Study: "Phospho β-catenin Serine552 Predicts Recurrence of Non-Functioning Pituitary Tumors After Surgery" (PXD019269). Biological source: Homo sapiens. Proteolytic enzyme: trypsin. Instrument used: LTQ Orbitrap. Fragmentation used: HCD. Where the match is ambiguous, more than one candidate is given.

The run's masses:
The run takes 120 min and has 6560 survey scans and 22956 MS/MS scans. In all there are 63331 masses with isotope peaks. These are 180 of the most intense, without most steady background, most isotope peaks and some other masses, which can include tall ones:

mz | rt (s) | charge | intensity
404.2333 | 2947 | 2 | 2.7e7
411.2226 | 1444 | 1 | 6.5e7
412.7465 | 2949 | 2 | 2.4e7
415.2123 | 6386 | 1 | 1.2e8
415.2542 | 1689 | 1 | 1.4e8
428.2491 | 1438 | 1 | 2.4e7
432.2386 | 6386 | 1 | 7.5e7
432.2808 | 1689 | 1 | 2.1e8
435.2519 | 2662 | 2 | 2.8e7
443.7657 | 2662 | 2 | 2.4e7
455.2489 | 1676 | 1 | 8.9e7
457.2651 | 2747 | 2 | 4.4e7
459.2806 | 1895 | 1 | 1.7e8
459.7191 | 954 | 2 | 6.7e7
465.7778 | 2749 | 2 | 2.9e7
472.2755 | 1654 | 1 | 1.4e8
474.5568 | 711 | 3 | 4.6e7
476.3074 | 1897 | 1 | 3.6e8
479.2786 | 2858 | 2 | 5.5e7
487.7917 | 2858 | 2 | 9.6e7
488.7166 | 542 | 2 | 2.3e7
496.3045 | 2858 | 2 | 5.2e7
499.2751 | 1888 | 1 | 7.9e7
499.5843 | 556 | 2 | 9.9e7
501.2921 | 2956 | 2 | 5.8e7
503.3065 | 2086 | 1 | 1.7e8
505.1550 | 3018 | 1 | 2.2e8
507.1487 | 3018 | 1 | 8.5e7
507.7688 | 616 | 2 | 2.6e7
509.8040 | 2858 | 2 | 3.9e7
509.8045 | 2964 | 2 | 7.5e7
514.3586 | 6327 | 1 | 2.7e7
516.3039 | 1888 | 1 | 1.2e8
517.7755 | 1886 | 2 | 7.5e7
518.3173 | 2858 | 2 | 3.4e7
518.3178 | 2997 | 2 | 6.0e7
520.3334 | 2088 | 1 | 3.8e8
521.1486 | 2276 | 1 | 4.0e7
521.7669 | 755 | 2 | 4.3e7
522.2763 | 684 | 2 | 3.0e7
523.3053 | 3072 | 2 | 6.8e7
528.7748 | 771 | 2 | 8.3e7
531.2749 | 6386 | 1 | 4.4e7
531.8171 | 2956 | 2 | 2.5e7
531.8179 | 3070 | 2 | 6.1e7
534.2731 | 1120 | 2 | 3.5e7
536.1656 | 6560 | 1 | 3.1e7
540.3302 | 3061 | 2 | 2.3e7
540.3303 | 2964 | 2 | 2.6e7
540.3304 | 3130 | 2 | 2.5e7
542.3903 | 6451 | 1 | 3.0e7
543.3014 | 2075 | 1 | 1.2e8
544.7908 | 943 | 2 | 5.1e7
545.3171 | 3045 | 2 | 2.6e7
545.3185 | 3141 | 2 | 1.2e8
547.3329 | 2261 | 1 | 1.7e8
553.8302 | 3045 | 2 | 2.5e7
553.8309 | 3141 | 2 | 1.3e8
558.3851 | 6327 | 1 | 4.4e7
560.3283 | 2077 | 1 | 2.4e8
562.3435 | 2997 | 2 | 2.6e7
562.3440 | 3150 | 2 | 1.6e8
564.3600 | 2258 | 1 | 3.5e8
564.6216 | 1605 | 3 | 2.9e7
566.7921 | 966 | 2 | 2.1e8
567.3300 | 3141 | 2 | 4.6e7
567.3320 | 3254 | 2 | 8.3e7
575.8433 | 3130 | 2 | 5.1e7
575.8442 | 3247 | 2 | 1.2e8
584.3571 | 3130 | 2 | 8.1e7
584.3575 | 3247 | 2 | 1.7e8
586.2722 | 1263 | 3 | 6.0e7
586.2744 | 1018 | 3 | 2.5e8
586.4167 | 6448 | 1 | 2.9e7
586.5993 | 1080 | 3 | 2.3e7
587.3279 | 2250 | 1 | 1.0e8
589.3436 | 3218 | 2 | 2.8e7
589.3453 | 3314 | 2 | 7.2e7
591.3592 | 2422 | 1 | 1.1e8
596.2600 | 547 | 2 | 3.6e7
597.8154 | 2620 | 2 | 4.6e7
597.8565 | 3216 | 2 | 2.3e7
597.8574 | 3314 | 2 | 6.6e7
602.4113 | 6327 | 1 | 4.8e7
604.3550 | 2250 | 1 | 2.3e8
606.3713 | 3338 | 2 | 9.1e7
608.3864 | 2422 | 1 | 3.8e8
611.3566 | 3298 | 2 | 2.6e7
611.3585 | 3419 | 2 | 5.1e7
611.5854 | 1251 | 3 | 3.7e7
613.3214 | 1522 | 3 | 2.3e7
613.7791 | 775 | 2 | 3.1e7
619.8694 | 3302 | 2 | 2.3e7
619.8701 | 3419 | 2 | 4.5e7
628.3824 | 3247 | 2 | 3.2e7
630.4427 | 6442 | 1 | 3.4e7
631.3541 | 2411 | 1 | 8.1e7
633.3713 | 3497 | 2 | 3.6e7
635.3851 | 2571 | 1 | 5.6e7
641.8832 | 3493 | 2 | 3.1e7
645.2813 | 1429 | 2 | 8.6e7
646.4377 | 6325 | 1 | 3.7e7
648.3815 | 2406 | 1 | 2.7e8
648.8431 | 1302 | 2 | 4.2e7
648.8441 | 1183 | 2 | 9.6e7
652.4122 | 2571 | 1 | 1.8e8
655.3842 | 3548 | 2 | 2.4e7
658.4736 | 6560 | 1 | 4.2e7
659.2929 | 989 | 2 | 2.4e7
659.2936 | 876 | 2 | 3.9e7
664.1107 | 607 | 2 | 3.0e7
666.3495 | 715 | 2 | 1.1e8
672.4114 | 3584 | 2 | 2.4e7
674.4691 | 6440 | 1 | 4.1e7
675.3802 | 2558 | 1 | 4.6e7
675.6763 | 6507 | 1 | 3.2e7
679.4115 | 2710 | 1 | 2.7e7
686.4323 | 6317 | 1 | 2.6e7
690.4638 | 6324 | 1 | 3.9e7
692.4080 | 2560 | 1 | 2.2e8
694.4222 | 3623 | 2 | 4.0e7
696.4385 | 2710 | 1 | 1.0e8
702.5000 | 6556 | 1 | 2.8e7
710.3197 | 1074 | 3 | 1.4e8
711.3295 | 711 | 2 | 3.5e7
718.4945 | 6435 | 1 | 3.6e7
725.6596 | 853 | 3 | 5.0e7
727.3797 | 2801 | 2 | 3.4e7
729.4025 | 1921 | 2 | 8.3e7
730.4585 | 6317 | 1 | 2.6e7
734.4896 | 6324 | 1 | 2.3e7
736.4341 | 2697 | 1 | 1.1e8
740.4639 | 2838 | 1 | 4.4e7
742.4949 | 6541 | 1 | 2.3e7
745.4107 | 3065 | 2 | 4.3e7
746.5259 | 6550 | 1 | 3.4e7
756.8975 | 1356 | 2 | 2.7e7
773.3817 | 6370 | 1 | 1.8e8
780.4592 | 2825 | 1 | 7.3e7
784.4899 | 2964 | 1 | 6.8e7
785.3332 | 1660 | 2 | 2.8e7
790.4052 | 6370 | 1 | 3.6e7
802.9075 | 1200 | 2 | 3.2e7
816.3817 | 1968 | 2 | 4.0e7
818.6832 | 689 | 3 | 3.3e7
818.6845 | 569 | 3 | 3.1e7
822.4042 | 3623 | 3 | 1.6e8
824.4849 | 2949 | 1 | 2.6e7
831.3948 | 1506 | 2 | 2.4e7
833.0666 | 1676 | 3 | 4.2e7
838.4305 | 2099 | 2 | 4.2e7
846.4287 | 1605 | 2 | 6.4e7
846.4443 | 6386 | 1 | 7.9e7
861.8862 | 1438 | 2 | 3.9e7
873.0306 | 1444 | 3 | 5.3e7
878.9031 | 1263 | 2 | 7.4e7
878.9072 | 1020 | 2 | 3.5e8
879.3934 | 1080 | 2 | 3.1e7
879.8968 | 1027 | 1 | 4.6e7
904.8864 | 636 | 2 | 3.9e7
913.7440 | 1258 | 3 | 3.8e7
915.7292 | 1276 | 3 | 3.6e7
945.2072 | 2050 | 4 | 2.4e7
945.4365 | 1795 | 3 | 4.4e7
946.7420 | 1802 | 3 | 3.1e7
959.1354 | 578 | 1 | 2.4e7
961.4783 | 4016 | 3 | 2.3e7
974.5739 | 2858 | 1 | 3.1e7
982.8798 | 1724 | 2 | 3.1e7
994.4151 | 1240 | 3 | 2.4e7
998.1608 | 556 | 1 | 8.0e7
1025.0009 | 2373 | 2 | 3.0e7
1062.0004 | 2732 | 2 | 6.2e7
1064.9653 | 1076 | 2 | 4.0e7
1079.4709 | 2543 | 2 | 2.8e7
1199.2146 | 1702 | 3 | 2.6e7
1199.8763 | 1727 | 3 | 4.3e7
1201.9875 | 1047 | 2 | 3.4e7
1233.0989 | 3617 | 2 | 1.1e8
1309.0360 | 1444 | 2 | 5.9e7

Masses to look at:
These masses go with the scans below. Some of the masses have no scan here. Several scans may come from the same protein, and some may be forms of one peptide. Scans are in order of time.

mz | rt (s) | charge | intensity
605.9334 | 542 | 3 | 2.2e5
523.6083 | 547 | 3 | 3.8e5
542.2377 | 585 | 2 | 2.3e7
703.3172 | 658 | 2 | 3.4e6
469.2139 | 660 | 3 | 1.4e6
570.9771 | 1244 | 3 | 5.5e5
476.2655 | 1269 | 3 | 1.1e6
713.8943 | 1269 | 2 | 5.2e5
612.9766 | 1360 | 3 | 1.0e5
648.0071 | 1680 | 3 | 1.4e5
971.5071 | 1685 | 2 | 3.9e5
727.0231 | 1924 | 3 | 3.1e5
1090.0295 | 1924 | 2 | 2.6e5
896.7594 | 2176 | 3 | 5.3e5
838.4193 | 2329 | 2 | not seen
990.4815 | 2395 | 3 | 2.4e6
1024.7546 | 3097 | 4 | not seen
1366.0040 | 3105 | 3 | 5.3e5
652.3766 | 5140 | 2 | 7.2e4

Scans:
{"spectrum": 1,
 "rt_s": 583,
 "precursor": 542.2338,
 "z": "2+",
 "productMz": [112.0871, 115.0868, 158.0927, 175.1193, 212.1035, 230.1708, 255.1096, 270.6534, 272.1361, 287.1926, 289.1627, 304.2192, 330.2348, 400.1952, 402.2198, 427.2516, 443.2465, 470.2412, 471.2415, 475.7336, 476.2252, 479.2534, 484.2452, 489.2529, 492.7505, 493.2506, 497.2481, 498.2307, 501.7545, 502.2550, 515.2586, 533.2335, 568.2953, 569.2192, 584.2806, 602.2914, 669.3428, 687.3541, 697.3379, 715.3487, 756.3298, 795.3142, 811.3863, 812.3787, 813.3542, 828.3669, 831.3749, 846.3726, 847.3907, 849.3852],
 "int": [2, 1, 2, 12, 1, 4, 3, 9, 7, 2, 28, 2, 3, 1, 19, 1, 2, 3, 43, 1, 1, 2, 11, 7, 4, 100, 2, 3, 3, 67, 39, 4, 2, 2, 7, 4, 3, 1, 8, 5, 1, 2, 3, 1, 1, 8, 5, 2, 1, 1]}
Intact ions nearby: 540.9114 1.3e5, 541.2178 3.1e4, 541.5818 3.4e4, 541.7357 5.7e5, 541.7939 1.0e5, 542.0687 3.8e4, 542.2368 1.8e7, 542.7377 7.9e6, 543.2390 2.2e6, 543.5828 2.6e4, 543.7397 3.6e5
Peaks accounted for: 112.0871 (imm R-NH3); 158.0927 (y1-NH3); 175.1193 (y1); 230.1708 (cleaved tag); 272.1361 (y2-NH3); 287.1926 (b1); 289.1627 (y2); 400.1952 (y3-H2O); 402.2198 (b2); 471.2415 (b3-H3PO4); 493.2506 (parent-H3PO4++); 497.2481 (y4-H2O); 498.2307 (y4-NH3); 515.2586 (y4); 533.2335 (parent-H2O++); 568.2953 (b4-H3PO4); 569.2192 (b3); 584.2806 (y5-H3PO4); 697.3379 (b5-H3PO4); 795.3142 (b5); 811.3863 (b6-H3PO4)
Proposed sequence: [TMT6plex]-GDS[Phospho]PENR
Estimated confidence: probable
From: Protein transport protein Sec16A (SEC16A, O15027)

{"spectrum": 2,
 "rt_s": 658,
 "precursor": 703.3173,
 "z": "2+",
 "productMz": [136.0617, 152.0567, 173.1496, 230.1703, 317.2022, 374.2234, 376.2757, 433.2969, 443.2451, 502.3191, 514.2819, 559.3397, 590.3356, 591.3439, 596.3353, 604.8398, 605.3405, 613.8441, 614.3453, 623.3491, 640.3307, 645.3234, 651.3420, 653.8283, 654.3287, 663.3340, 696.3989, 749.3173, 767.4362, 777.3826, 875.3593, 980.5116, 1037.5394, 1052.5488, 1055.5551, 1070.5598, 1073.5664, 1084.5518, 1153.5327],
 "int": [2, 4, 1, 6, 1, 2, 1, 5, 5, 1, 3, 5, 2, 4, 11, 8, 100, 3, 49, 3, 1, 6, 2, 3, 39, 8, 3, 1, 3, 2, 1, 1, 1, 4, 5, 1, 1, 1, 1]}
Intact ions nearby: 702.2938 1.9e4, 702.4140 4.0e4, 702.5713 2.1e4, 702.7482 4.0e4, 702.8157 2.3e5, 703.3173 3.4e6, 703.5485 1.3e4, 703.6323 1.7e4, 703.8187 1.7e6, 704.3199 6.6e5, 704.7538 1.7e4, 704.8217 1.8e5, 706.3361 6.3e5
Peaks accounted for: 230.1703 (cleaved tag); 317.2022 (b1); 374.2234 (b2); 376.2757 (y1); 433.2969 (y2); 443.2451 (b3-H3PO4); 502.3191 (y3-H3PO4); 514.2819 (b4-H3PO4); 559.3397 (y4-H3PO4); 651.3420 (b5-H3PO4); 654.3287 (parent-H3PO4++); 696.3989 (y5-H3PO4); 749.3173 (b5); 767.4362 (y6-H3PO4); 875.3593 (b7-H3PO4)
Proposed sequence: [TMT6plex]-SGS[Phospho]AHGS[Phospho]GK[TMT6plex]
Estimated confidence: confident
From: Transformer-2 protein homolog beta (TRA2B, P62995)

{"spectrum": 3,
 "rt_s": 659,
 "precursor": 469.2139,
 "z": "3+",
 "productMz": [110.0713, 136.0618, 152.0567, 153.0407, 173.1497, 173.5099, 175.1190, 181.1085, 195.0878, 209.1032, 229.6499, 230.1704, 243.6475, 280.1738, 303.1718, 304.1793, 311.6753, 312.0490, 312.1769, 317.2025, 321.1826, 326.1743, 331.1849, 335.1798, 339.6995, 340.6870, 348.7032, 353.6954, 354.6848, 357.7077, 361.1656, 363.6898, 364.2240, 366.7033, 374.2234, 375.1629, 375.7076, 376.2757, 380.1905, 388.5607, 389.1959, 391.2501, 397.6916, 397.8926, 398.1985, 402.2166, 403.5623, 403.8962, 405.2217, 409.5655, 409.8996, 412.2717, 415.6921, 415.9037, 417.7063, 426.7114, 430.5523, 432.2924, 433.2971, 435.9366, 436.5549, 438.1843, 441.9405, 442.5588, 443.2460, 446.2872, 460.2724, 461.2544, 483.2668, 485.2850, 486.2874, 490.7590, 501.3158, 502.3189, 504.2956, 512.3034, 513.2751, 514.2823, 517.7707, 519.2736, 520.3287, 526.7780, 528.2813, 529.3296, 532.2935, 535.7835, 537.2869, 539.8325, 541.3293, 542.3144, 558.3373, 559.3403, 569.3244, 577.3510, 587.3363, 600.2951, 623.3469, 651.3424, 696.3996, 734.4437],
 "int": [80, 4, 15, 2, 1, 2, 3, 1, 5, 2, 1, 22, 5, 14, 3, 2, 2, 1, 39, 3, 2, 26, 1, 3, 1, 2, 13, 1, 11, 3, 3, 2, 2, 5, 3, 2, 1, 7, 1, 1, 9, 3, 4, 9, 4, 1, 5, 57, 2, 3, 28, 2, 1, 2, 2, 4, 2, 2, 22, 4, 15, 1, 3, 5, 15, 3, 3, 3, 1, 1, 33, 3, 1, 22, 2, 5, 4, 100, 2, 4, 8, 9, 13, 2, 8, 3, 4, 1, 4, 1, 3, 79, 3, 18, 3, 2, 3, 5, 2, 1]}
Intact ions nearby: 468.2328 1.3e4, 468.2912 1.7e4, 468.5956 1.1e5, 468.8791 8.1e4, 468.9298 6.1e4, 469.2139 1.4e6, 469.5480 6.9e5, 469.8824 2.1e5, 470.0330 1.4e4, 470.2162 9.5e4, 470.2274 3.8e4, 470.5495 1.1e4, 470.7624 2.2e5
The same neutral mass as scan 2, in a different charge state and at about the same time. Recurring here: scan 2's b1, b2, y1 and y2.
Peaks accounted for: 110.0713 (imm H); 181.1085 (internal AH-CO); 195.0878 (internal HG); 209.1032 (internal AH); 230.1704 (cleaved tag); 280.1738 (y4-H3PO4++); 317.2025 (b1); 326.1743 (b5-H3PO4++); 348.7032 (y5-H3PO4++); 354.6848 (b6-H3PO4++); 374.2234 (b2); 375.1629 (b5++); 376.2757 (y1); 397.6916 (y5++); 433.2971 (y2); 436.5549 (parent-H3PO4+++); 438.1843 (b7-H3PO4++); 443.2460 (b3-H3PO4); 502.3189 (y3-H3PO4); 514.2823 (b4-H3PO4); 559.3403 (y4-H3PO4); 600.2951 (y3); 651.3424 (b5-H3PO4); 696.3996 (y5-H3PO4)
Proposed sequence: [TMT6plex]-SGS[Phospho]AHGS[Phospho]GK[TMT6plex]
Estimated confidence: confident
From: Transformer-2 protein homolog beta (TRA2B, P62995)

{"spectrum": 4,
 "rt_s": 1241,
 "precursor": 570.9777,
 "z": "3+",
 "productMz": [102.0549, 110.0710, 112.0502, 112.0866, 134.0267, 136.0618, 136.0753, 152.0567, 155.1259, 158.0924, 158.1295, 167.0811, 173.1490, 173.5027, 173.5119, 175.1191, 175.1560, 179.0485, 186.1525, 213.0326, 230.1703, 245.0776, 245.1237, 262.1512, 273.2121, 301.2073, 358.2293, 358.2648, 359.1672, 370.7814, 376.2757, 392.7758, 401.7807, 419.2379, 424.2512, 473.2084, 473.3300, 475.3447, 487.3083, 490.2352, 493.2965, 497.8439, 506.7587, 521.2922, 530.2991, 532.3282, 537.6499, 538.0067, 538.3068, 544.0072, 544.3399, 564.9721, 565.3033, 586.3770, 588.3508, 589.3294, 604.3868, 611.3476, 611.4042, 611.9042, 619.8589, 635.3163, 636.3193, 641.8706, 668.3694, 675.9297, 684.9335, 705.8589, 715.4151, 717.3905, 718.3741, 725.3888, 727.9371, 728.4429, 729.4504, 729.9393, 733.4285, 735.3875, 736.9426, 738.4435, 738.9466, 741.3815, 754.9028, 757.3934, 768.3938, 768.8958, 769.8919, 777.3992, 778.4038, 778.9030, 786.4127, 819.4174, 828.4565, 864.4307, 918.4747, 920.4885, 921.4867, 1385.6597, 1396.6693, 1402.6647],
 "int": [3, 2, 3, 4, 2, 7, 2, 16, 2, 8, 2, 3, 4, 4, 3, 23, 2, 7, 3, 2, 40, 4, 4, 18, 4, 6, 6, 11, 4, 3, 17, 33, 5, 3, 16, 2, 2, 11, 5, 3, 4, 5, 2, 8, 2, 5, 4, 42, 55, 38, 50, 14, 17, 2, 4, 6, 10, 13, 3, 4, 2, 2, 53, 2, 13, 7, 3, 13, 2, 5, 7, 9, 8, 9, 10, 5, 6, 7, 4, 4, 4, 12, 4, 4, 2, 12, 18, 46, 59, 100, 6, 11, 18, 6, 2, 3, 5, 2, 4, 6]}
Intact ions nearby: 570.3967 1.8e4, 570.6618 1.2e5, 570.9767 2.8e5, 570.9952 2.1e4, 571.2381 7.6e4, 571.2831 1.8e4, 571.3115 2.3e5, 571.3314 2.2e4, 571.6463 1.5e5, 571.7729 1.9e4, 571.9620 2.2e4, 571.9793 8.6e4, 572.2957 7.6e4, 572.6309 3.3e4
Peaks accounted for: 102.0549 (imm E); 112.0866 (imm R-NH3); 136.0753 (imm Y); 158.0924 (y1-NH3); 175.1191 (y1); 230.1703 (cleaved tag); 245.1237 (y2-NH3); 262.1512 (y2); 273.2121 (a1); 301.2073 (b1); 358.2293 (b2); 359.1672 (y3-NH3); 424.2512 (y5++); 473.2084 (y4-NH3); 490.2352 (y4); 493.2965 (a3); 521.2922 (b3); 538.3068 (y7++); 564.9721 (parent-H2O+++); 565.3033 (parent-NH3+++); 586.3770 (internal VEK[TMT6plex]); 611.3476 (b7++); 636.3193 (b4); 668.3694 (b8++); 705.8589 (y10++); 725.3888 (b9++); 735.3875 (b5); 864.4307 (b6)
Proposed sequence: [TMT6plex]-AGYDVEK[TMT6plex]NNSR
Estimated confidence: confident
From: Histone H1.4 (H1-4, P10412) (or a close relative)

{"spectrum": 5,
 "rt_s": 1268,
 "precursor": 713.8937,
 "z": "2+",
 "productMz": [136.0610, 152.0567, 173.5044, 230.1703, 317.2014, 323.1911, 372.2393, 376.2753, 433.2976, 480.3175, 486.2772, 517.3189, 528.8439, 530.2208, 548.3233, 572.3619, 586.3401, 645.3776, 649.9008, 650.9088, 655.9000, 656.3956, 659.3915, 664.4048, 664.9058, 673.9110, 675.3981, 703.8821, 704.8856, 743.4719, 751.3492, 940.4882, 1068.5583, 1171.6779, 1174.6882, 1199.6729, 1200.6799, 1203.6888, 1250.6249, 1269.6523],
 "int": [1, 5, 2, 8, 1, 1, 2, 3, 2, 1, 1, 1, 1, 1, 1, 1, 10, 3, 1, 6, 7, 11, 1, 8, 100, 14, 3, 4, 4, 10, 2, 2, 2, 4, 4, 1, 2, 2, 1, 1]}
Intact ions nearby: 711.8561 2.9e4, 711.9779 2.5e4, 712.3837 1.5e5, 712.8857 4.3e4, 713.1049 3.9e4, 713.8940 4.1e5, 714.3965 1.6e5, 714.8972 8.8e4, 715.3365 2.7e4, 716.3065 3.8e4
Peaks accounted for: 230.1703 (cleaved tag); 317.2014 (b1); 372.2393 (y5++); 376.2753 (y1); 433.2976 (y2); 517.3189 (b3); 586.3401 (b4-H3PO4); 664.9058 (parent-H3PO4++); 704.8856 (parent-H2O++); 743.4719 (y5)
Proposed sequence: [TMT6plex]-SSLS[Phospho]PGRGK[TMT6plex]
Estimated confidence: confident
From: Probable ATP-dependent RNA helicase DDX23 (DDX23, Q9BUQ8)

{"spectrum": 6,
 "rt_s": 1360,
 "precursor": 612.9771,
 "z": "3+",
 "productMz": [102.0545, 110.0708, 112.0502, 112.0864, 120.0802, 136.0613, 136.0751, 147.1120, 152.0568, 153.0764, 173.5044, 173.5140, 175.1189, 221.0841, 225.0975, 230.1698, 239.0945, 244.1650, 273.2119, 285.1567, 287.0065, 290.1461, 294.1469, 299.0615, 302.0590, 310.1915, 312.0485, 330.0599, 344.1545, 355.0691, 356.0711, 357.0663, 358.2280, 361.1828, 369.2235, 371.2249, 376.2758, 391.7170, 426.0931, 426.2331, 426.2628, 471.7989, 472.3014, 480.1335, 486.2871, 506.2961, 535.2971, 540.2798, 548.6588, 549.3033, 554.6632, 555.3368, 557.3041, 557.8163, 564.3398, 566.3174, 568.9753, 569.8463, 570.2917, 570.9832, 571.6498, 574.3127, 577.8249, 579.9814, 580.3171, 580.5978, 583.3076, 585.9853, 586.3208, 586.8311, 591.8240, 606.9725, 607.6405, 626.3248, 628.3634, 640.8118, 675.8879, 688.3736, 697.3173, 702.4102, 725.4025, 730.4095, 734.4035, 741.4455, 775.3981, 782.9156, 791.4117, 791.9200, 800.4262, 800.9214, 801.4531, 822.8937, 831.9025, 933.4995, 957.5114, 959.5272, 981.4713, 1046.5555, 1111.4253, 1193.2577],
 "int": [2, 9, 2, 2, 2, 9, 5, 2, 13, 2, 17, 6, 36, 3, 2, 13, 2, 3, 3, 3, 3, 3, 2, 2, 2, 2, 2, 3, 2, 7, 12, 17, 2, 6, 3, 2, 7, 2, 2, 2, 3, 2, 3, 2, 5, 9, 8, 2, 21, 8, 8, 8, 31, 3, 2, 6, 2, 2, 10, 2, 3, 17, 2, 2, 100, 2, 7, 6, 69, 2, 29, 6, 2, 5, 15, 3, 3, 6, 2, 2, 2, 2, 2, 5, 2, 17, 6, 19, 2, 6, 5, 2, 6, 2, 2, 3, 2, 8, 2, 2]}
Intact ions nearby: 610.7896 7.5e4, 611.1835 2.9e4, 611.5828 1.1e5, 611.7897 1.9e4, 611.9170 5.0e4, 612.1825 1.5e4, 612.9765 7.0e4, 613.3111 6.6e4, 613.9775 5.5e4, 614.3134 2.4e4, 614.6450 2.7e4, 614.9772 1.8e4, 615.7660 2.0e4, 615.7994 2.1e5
Peaks accounted for: 102.0545 (imm E); 112.0864 (imm R-NH3); 175.1189 (y1); 230.1698 (cleaved tag); 273.2119 (a1); 290.1461 (y2); 344.1545 (y3-NH3); 358.2280 (b2); 361.1828 (y3); 391.7170 (y7-H3PO4++); 486.2871 (b3); 540.2798 (y5-NH3); 557.3041 (y5); 580.3171 (parent-H3PO4+++); 591.8240 (b10-H3PO4++); 606.9725 (parent-H2O+++); 626.3248 (y6-H3PO4); 628.3634 (b5); 640.8118 (b10++); 725.4025 (b13-H3PO4++); 741.4455 (b6); 782.9156 (b14-H3PO4++); 822.8937 (b14-H2O++); 831.9025 (b14++); 957.5114 (b8)
Proposed sequence: [TMT6plex]-AGQAALSERS[Phospho]PVADR
Estimated confidence: confident
From: E3 ubiquitin-protein ligase TTC3 (TTC3, P53804)

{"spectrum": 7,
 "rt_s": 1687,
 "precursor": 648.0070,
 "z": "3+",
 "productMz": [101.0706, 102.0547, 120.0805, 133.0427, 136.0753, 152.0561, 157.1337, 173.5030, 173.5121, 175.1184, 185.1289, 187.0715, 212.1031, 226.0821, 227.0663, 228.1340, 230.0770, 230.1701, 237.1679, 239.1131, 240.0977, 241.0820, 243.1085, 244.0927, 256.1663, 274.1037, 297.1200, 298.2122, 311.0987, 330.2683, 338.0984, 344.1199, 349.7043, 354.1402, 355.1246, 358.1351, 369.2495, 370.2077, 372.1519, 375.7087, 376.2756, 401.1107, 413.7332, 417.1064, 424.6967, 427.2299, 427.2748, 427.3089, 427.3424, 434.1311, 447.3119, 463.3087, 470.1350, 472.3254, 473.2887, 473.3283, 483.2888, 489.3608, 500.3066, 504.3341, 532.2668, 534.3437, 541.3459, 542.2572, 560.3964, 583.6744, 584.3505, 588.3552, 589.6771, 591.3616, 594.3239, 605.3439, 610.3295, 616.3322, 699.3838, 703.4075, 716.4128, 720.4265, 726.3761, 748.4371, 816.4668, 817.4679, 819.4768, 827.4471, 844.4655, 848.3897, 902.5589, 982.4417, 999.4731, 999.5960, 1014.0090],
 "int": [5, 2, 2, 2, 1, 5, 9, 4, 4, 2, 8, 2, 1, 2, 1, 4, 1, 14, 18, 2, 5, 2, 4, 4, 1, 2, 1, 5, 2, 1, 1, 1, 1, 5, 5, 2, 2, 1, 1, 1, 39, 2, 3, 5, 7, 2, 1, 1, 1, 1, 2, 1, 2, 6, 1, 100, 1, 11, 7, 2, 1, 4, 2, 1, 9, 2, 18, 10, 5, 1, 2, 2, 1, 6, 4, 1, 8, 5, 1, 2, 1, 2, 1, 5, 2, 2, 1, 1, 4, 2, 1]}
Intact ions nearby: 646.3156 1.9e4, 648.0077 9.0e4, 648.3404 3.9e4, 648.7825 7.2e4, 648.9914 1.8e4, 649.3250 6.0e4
Peaks accounted for: 101.0706 (imm Q); 102.0547 (imm E); 157.1337 (a2); 185.1289 (b2); 187.0715 (internal GE); 228.1340 (internal VQ); 230.1701 (cleaved tag); 237.1679 (y2++); 243.1085 (internal NQ); 244.0927 (internal QD); 274.1037 (internal SGE); 298.2122 (b3); 349.7043 (y4-H2O++); 358.1351 (internal NQD); 369.2495 (b4); 372.1519 (internal QQD); 376.2756 (y1); 413.7332 (y5-H2O++); 427.2299 (internal LANQ); 473.3283 (y2); 483.2888 (b5); 588.3552 (y3); 594.3239 (b6-NH3); 699.3838 (y4-NH3); 716.4128 (y4); 726.3761 (b7); 827.4471 (y5-NH3); 844.4655 (y5); 982.4417 (b10-NH3); 999.4731 (b10)
Proposed sequence: ALLANQDSGEVQQDPK[TMT6plex]
Estimated confidence: confident
From: Serine--tRNA ligase, mitochondrial (SARS2, Q9NP81)

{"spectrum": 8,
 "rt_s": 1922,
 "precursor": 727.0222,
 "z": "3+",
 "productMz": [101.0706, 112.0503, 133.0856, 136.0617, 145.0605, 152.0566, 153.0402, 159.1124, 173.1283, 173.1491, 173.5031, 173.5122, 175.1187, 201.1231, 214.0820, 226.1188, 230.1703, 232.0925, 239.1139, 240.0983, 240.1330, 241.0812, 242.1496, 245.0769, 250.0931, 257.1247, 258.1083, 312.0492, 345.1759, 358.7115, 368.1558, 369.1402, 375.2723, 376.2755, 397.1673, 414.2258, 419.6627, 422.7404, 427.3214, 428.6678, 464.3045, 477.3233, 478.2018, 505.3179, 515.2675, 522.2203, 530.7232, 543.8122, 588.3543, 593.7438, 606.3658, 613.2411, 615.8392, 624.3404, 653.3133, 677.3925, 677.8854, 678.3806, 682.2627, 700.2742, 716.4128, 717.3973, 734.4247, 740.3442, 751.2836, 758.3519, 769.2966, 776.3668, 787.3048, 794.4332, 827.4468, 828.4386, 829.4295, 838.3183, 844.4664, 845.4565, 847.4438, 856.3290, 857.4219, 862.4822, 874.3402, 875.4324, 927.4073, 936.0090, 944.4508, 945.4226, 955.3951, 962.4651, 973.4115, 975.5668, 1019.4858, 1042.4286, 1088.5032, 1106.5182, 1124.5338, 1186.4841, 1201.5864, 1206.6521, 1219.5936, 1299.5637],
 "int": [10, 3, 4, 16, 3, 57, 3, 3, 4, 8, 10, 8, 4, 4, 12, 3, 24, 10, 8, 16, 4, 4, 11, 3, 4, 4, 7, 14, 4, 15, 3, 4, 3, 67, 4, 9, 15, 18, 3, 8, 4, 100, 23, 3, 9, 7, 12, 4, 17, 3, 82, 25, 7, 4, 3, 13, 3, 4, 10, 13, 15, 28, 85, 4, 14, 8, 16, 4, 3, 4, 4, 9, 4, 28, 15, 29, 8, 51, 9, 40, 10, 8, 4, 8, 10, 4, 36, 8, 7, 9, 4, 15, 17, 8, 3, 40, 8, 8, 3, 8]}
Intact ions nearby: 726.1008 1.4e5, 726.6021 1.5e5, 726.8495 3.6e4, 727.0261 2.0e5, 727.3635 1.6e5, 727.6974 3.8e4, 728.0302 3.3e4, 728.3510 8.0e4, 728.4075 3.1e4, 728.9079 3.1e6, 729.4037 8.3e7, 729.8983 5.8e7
Peaks accounted for: 101.0706 (imm Q); 145.0605 (internal SG); 173.1283 (internal SL-CO); 201.1231 (internal SL); 214.0820 (internal SGS-H2O); 230.1703 (cleaved tag); 232.0925 (internal SGS); 240.0983 (internal QE-H2O); 242.1496 (internal LQ); 257.1247 (internal QQ); 258.1083 (internal QE); 345.1759 (internal SGSL); 358.7115 (y4-H2O++); 376.2755 (y1); 397.1673 (b1); 422.7404 (y5-H2O++); 477.3233 (y2); 515.2675 (b3-H3PO4); 588.3543 (y3-H2O); 606.3658 (y3); 613.2411 (b3); 682.2627 (b4-H2O); 700.2742 (b4); 716.4128 (y4-H2O); 717.3973 (y4-NH3); 734.4247 (y4); 769.2966 (b5-H2O); 776.3668 (b6-H3PO4); 787.3048 (b5); 844.4664 (y5-H2O); 845.4565 (y5-NH3); 856.3290 (b6-H2O); 862.4822 (y5); 874.3402 (b6); 875.4324 (b7-H3PO4); 955.3951 (b7-H2O); 962.4651 (b8-H3PO4); 973.4115 (b7); 975.5668 (y6); 1019.4858 (b9-H3PO4); 1042.4286 (b8-H2O); 1106.5182 (b10-H3PO4); 1186.4841 (b10-H2O); 1206.6521 (y9); 1219.5936 (b11-H3PO4); 1299.5637 (b11-H2O)
Proposed sequence: [TMT6plex]-S[Phospho]TDSSSVSGSLQQETK[TMT6plex]
Estimated confidence: probable
Other possibilities: [TMT6plex]-ST[Phospho]DSSSVSGSLQQETK[TMT6plex] [unlikely]
The peaks do not settle the modification site.
From: Caspase activity and apoptosis inhibitor 1 (CAAP1, Q9H8G2)

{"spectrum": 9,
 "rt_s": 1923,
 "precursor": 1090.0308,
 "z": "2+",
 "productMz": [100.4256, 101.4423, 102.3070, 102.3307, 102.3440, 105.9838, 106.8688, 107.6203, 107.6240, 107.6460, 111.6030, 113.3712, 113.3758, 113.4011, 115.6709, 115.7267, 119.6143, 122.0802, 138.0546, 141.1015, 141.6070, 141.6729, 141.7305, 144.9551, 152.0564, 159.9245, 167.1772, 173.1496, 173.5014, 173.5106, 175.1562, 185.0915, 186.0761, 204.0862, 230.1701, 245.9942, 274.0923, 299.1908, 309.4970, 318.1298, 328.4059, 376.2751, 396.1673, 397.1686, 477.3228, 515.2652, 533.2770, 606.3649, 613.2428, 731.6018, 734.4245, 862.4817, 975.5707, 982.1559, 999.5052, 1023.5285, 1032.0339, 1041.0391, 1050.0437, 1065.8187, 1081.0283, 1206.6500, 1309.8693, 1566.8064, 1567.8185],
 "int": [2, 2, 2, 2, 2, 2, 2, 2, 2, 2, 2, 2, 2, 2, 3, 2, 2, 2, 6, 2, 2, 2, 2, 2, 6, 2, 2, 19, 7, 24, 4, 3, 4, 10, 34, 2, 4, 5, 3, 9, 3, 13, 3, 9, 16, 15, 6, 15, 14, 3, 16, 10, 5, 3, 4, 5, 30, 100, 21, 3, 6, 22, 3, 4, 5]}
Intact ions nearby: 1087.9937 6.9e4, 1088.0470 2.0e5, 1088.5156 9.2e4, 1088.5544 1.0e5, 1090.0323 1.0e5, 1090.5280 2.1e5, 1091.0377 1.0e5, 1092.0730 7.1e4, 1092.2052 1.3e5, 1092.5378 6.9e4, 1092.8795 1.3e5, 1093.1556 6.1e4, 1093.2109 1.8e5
The same neutral mass as scan 8, at another charge and at about the same time. The peaks in common include scan 8's b3, y1, y2, y3, y4, y5, y6 and y9.
Peaks accounted for: 230.1701 (cleaved tag); 376.2751 (y1); 397.1686 (b1); 477.3228 (y2); 515.2652 (b3-H3PO4); 606.3649 (y3); 613.2428 (b3); 734.4245 (y4); 862.4817 (y5); 975.5707 (y6); 1041.0391 (parent-H3PO4++); 1081.0283 (parent-H2O++); 1206.6500 (y9); 1566.8064 (y13); 1567.8185 (y13 M+1)
Proposed sequence: [TMT6plex]-S[Phospho]TDSSSVSGSLQQETK[TMT6plex]
Estimated confidence: confident
From: Caspase activity and apoptosis inhibitor 1 (CAAP1, Q9H8G2)

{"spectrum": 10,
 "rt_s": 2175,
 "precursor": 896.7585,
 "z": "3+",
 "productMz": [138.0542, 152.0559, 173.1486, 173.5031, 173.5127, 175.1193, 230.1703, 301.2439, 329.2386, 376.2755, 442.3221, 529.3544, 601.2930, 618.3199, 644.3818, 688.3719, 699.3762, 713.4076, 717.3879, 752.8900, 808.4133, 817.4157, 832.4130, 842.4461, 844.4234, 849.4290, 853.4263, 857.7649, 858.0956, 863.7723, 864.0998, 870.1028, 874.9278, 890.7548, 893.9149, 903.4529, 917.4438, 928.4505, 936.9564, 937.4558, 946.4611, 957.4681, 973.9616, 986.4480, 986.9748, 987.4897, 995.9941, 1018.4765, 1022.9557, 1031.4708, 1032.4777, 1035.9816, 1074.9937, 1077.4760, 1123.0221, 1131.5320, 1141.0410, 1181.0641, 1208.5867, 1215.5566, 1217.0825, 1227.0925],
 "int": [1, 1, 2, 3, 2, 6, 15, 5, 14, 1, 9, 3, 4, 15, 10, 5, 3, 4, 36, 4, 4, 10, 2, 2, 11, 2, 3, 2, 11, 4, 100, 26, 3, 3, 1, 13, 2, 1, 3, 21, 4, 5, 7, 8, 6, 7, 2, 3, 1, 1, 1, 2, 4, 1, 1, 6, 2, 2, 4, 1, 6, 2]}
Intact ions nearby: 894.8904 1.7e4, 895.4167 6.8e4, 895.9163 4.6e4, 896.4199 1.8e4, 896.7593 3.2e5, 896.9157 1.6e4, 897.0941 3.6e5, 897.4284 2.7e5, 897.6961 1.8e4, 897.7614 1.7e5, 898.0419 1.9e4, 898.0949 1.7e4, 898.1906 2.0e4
Peaks accounted for: 175.1193 (y1); 230.1703 (cleaved tag); 301.2439 (a1); 329.2386 (b1); 442.3221 (b2); 529.3544 (b3); 601.2930 (y6-NH3); 618.3199 (y6); 644.3818 (b4); 688.3719 (y11++); 699.3762 (y7-H2O); 713.4076 (b5-H3PO4); 717.3879 (y7); 752.8900 (y12++); 808.4133 (y13-H2O++); 817.4157 (y13++); 832.4130 (y8); 842.4461 (b6-H3PO4); 844.4234 (b11-H3PO4++); 864.0998 (parent-H3PO4+++); 874.9278 (y14++); 890.7548 (parent-H2O+++); 903.4529 (y9); 937.4558 (b13-H3PO4++); 957.4681 (b7-H3PO4); 973.9616 (y16-H3PO4++); 986.4480 (b13++); 1018.4765 (y10); 1022.9557 (y16++); 1031.4708 (y17-H3PO4++); 1035.9816 (b14++); 1074.9937 (y18-H3PO4++); 1131.5320 (y19-H3PO4++); 1208.5867 (b19-H3PO4++); 1215.5566 (b9-H3PO4)
Proposed sequence: [TMT6plex]-VLSDS[Phospho]EDEEK[TMT6plex]DADVPGTSTR
Estimated confidence: confident
From: PH-interacting protein (PHIP, Q8WWQ0)

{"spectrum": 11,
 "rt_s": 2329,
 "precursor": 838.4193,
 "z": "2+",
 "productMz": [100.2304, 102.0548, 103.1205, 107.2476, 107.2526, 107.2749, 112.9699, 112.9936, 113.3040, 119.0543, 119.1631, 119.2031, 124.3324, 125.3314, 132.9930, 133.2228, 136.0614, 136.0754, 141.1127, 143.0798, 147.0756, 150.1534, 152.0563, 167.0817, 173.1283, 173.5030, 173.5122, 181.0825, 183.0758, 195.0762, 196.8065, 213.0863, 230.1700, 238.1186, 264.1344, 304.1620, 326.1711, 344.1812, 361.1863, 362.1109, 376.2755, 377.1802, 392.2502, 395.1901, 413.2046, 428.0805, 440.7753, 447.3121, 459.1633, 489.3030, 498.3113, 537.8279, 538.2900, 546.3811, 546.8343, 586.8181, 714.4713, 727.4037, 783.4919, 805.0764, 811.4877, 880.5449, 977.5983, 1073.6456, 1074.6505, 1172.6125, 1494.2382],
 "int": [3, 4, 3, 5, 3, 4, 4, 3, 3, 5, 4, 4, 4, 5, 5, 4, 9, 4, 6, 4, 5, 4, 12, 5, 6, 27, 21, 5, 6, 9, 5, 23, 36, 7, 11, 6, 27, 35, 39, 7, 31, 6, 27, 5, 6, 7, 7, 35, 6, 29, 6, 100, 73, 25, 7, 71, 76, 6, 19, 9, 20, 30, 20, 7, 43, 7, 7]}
Peaks accounted for: 102.0548 (a1); 213.0863 (b2-H2O); 230.1700 (cleaved tag); 326.1711 (b3-H2O); 344.1812 (b3); 362.1109 (internal PPS[Phospho]); 376.2755 (y1); 392.2502 (y6-H3PO4++); 440.7753 (y7-H3PO4++); 447.3121 (y2); 459.1633 (internal PPPS[Phospho]); 489.3030 (y8-H3PO4++); 537.8279 (y9-H3PO4++); 538.2900 (y8++); 546.3811 (y3); 586.8181 (y9++); 714.4713 (y5); 783.4919 (y6-H3PO4); 880.5449 (y7-H3PO4); 977.5983 (y8-H3PO4); 1074.6505 (y9-H3PO4)
Proposed sequence: [Acetyl]-STLC[Carbamidomethyl]PPPS[Phospho]PAVAK[TMT6plex]
Estimated confidence: confident
From: Guanine nucleotide exchange factor C9orf72 (C9orf72, Q96LT7)

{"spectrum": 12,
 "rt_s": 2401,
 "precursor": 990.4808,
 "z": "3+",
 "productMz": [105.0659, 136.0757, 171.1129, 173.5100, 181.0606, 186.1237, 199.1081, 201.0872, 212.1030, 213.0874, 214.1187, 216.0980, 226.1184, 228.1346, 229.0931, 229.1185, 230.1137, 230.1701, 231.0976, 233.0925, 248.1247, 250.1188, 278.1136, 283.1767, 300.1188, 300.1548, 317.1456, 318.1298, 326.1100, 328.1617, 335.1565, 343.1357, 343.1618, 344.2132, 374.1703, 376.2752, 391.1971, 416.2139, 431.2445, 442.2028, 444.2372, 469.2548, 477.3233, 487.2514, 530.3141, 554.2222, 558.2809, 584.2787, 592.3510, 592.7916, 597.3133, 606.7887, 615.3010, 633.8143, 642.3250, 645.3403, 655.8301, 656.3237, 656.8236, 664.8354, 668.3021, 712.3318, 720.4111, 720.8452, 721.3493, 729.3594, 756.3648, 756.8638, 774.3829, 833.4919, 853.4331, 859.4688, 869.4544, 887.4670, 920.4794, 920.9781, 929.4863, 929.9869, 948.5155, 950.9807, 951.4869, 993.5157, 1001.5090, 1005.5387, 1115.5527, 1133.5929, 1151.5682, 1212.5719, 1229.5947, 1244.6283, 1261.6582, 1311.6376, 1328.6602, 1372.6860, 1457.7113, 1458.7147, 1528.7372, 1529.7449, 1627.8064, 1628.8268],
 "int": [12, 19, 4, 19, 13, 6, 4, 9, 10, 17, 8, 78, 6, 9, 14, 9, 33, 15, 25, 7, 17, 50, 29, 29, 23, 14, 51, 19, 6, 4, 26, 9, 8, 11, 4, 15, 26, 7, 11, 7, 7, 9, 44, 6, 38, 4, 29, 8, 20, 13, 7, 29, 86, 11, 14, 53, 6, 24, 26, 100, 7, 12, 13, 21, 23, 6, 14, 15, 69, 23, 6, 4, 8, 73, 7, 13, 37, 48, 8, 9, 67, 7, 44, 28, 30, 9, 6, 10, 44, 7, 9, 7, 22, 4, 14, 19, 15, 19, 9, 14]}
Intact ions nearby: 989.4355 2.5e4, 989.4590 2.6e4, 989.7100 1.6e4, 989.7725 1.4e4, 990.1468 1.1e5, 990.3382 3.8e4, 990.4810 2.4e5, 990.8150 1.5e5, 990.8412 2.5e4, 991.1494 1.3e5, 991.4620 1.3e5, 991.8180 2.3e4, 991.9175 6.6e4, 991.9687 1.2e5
Peaks accounted for: no ion series assigned
Proposed sequence: no peptide assigned

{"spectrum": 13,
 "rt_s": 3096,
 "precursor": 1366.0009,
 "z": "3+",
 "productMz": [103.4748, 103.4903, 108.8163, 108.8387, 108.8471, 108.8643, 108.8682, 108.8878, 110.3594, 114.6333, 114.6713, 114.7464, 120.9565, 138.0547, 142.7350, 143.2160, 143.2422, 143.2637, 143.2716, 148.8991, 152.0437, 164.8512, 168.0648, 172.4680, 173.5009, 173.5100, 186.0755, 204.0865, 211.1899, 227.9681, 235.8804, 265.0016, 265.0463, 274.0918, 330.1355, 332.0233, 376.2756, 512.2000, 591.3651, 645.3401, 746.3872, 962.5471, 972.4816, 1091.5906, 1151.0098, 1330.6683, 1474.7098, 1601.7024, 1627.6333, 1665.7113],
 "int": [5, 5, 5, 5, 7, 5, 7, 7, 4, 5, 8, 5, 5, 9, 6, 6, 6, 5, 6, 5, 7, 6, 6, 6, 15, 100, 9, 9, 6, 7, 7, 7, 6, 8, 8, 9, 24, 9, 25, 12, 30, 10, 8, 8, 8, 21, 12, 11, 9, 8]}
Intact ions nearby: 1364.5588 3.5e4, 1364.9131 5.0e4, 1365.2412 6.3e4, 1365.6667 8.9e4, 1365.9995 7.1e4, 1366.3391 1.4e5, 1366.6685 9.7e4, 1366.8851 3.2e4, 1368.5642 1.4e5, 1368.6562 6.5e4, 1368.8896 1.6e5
Peaks accounted for: 376.2756 (y1); 591.3651 (y3); 645.3401 (b4); 746.3872 (b5); 962.5471 (y7); 972.4816 (b7); 1091.5906 (y8); 1330.6683 (b11); 1474.7098 (b13)
Proposed sequence: [TMT6plex]-SAQETPESSLAGSPDTESPVLVNDYEAESGNISQK[TMT6plex] as its M+1 isotope
Estimated confidence: probable
From: Pericentriolar material 1 protein (PCM1, Q15154)

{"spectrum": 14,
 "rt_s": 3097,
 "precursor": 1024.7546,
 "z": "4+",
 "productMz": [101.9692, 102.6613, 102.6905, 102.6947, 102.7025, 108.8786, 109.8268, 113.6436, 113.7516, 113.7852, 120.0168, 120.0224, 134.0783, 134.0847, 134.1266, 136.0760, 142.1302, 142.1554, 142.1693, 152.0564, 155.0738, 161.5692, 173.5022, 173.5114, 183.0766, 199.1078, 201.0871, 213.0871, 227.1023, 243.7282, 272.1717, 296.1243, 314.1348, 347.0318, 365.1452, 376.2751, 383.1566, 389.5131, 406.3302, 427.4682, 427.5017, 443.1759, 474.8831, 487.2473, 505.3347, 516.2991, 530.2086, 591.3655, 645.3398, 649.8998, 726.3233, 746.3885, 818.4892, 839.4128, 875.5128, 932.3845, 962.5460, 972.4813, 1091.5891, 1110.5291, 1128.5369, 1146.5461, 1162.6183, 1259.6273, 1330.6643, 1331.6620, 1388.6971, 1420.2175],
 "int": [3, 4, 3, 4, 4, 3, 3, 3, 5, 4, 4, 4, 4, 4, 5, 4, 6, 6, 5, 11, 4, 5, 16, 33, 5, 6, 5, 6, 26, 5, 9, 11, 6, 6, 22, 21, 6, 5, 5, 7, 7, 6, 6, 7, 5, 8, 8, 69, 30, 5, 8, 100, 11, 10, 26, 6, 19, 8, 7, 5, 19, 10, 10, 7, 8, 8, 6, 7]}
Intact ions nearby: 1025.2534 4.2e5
Peaks accounted for: 136.0760 (imm Y); 183.0766 (internal EA-H2O); 199.1078 (internal TP); 201.0871 (internal EA); 213.0871 (internal PD); 227.1023 (internal PE); 296.1243 (internal PES-H2O); 314.1348 (internal PES); 376.2751 (y1); 443.1759 (internal PDTE); 516.2991 (b3); 530.2086 (internal PDTES); 591.3655 (y3); 645.3398 (b4); 746.3885 (b5); 818.4892 (y5); 875.5128 (y6); 962.5460 (y7); 972.4813 (b7); 1091.5891 (y8); 1128.5369 (b9-H2O); 1146.5461 (b9); 1162.6183 (y9); 1259.6273 (b10); 1330.6643 (b11); 1331.6620 (b11 M+1)
Proposed sequence: [TMT6plex]-SAQETPESSLAGSPDTESPVLVNDYEAESGNISQK[TMT6plex] as its M+1 isotope
Estimated confidence: probable
From: Pericentriolar material 1 protein (PCM1, Q15154)

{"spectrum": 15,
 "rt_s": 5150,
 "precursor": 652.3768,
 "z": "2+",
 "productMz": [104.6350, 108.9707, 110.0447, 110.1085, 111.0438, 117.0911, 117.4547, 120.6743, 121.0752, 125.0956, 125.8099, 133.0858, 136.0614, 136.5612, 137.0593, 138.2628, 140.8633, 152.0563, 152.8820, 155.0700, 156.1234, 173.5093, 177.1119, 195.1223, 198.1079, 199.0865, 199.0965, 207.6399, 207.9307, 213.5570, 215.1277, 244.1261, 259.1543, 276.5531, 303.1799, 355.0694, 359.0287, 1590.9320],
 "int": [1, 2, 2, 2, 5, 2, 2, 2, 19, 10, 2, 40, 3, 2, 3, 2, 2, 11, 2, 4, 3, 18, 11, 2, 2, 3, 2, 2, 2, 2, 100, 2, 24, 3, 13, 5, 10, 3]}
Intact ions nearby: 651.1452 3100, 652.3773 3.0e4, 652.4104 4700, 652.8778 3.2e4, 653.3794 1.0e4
Peaks accounted for: no ion series assigned
Proposed sequence: not identified

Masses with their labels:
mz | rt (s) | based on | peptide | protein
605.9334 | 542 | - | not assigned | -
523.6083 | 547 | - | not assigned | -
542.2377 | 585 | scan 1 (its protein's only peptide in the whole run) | [TMT6plex]-GDS[Phospho]PENR | SEC16A (rests on one peptide)
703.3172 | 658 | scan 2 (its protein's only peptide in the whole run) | [TMT6plex]-SGS[Phospho]AHGS[Phospho]GK[TMT6plex] | TRA2B (rests on one peptide)
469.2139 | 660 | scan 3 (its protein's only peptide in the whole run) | [TMT6plex]-SGS[Phospho]AHGS[Phospho]GK[TMT6plex] | TRA2B (rests on one peptide)
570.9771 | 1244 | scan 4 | [TMT6plex]-AGYDVEK[TMT6plex]NNSR | H1-4 (or a close relative)
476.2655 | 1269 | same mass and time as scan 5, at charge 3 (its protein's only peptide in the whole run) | [TMT6plex]-SSLS[Phospho]PGRGK[TMT6plex] | DDX23 (rests on one peptide)
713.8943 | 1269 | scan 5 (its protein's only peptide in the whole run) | [TMT6plex]-SSLS[Phospho]PGRGK[TMT6plex] | DDX23 (rests on one peptide)
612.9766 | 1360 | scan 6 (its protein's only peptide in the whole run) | [TMT6plex]-AGQAALSERS[Phospho]PVADR | TTC3 (rests on one peptide)
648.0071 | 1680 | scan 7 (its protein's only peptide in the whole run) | ALLANQDSGEVQQDPK[TMT6plex] | SARS2 (rests on one peptide)
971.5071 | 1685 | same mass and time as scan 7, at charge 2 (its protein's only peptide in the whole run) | ALLANQDSGEVQQDPK[TMT6plex] | SARS2 (rests on one peptide)
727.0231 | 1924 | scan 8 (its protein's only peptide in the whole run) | [TMT6plex]-S[Phospho]TDSSSVSGSLQQETK[TMT6plex] (site uncertain) | CAAP1 (rests on one peptide)
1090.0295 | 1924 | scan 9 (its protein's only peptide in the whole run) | [TMT6plex]-S[Phospho]TDSSSVSGSLQQETK[TMT6plex] | CAAP1 (rests on one peptide)
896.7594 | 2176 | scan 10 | [TMT6plex]-VLSDS[Phospho]EDEEK[TMT6plex]DADVPGTSTR | PHIP
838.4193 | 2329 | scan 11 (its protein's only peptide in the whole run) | [Acetyl]-STLC[Carbamidomethyl]PPPS[Phospho]PAVAK[TMT6plex] | C9orf72 (rests on one peptide)
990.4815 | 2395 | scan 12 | not assigned | -
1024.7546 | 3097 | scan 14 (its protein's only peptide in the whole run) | [TMT6plex]-SAQETPESSLAGSPDTESPVLVNDYEAESGNISQK[TMT6plex] as its M+1 isotope | PCM1 (rests on one peptide)
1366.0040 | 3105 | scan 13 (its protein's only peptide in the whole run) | [TMT6plex]-SAQETPESSLAGSPDTESPVLVNDYEAESGNISQK[TMT6plex] as its M+1 isotope | PCM1 (rests on one peptide)
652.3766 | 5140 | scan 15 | not assigned | -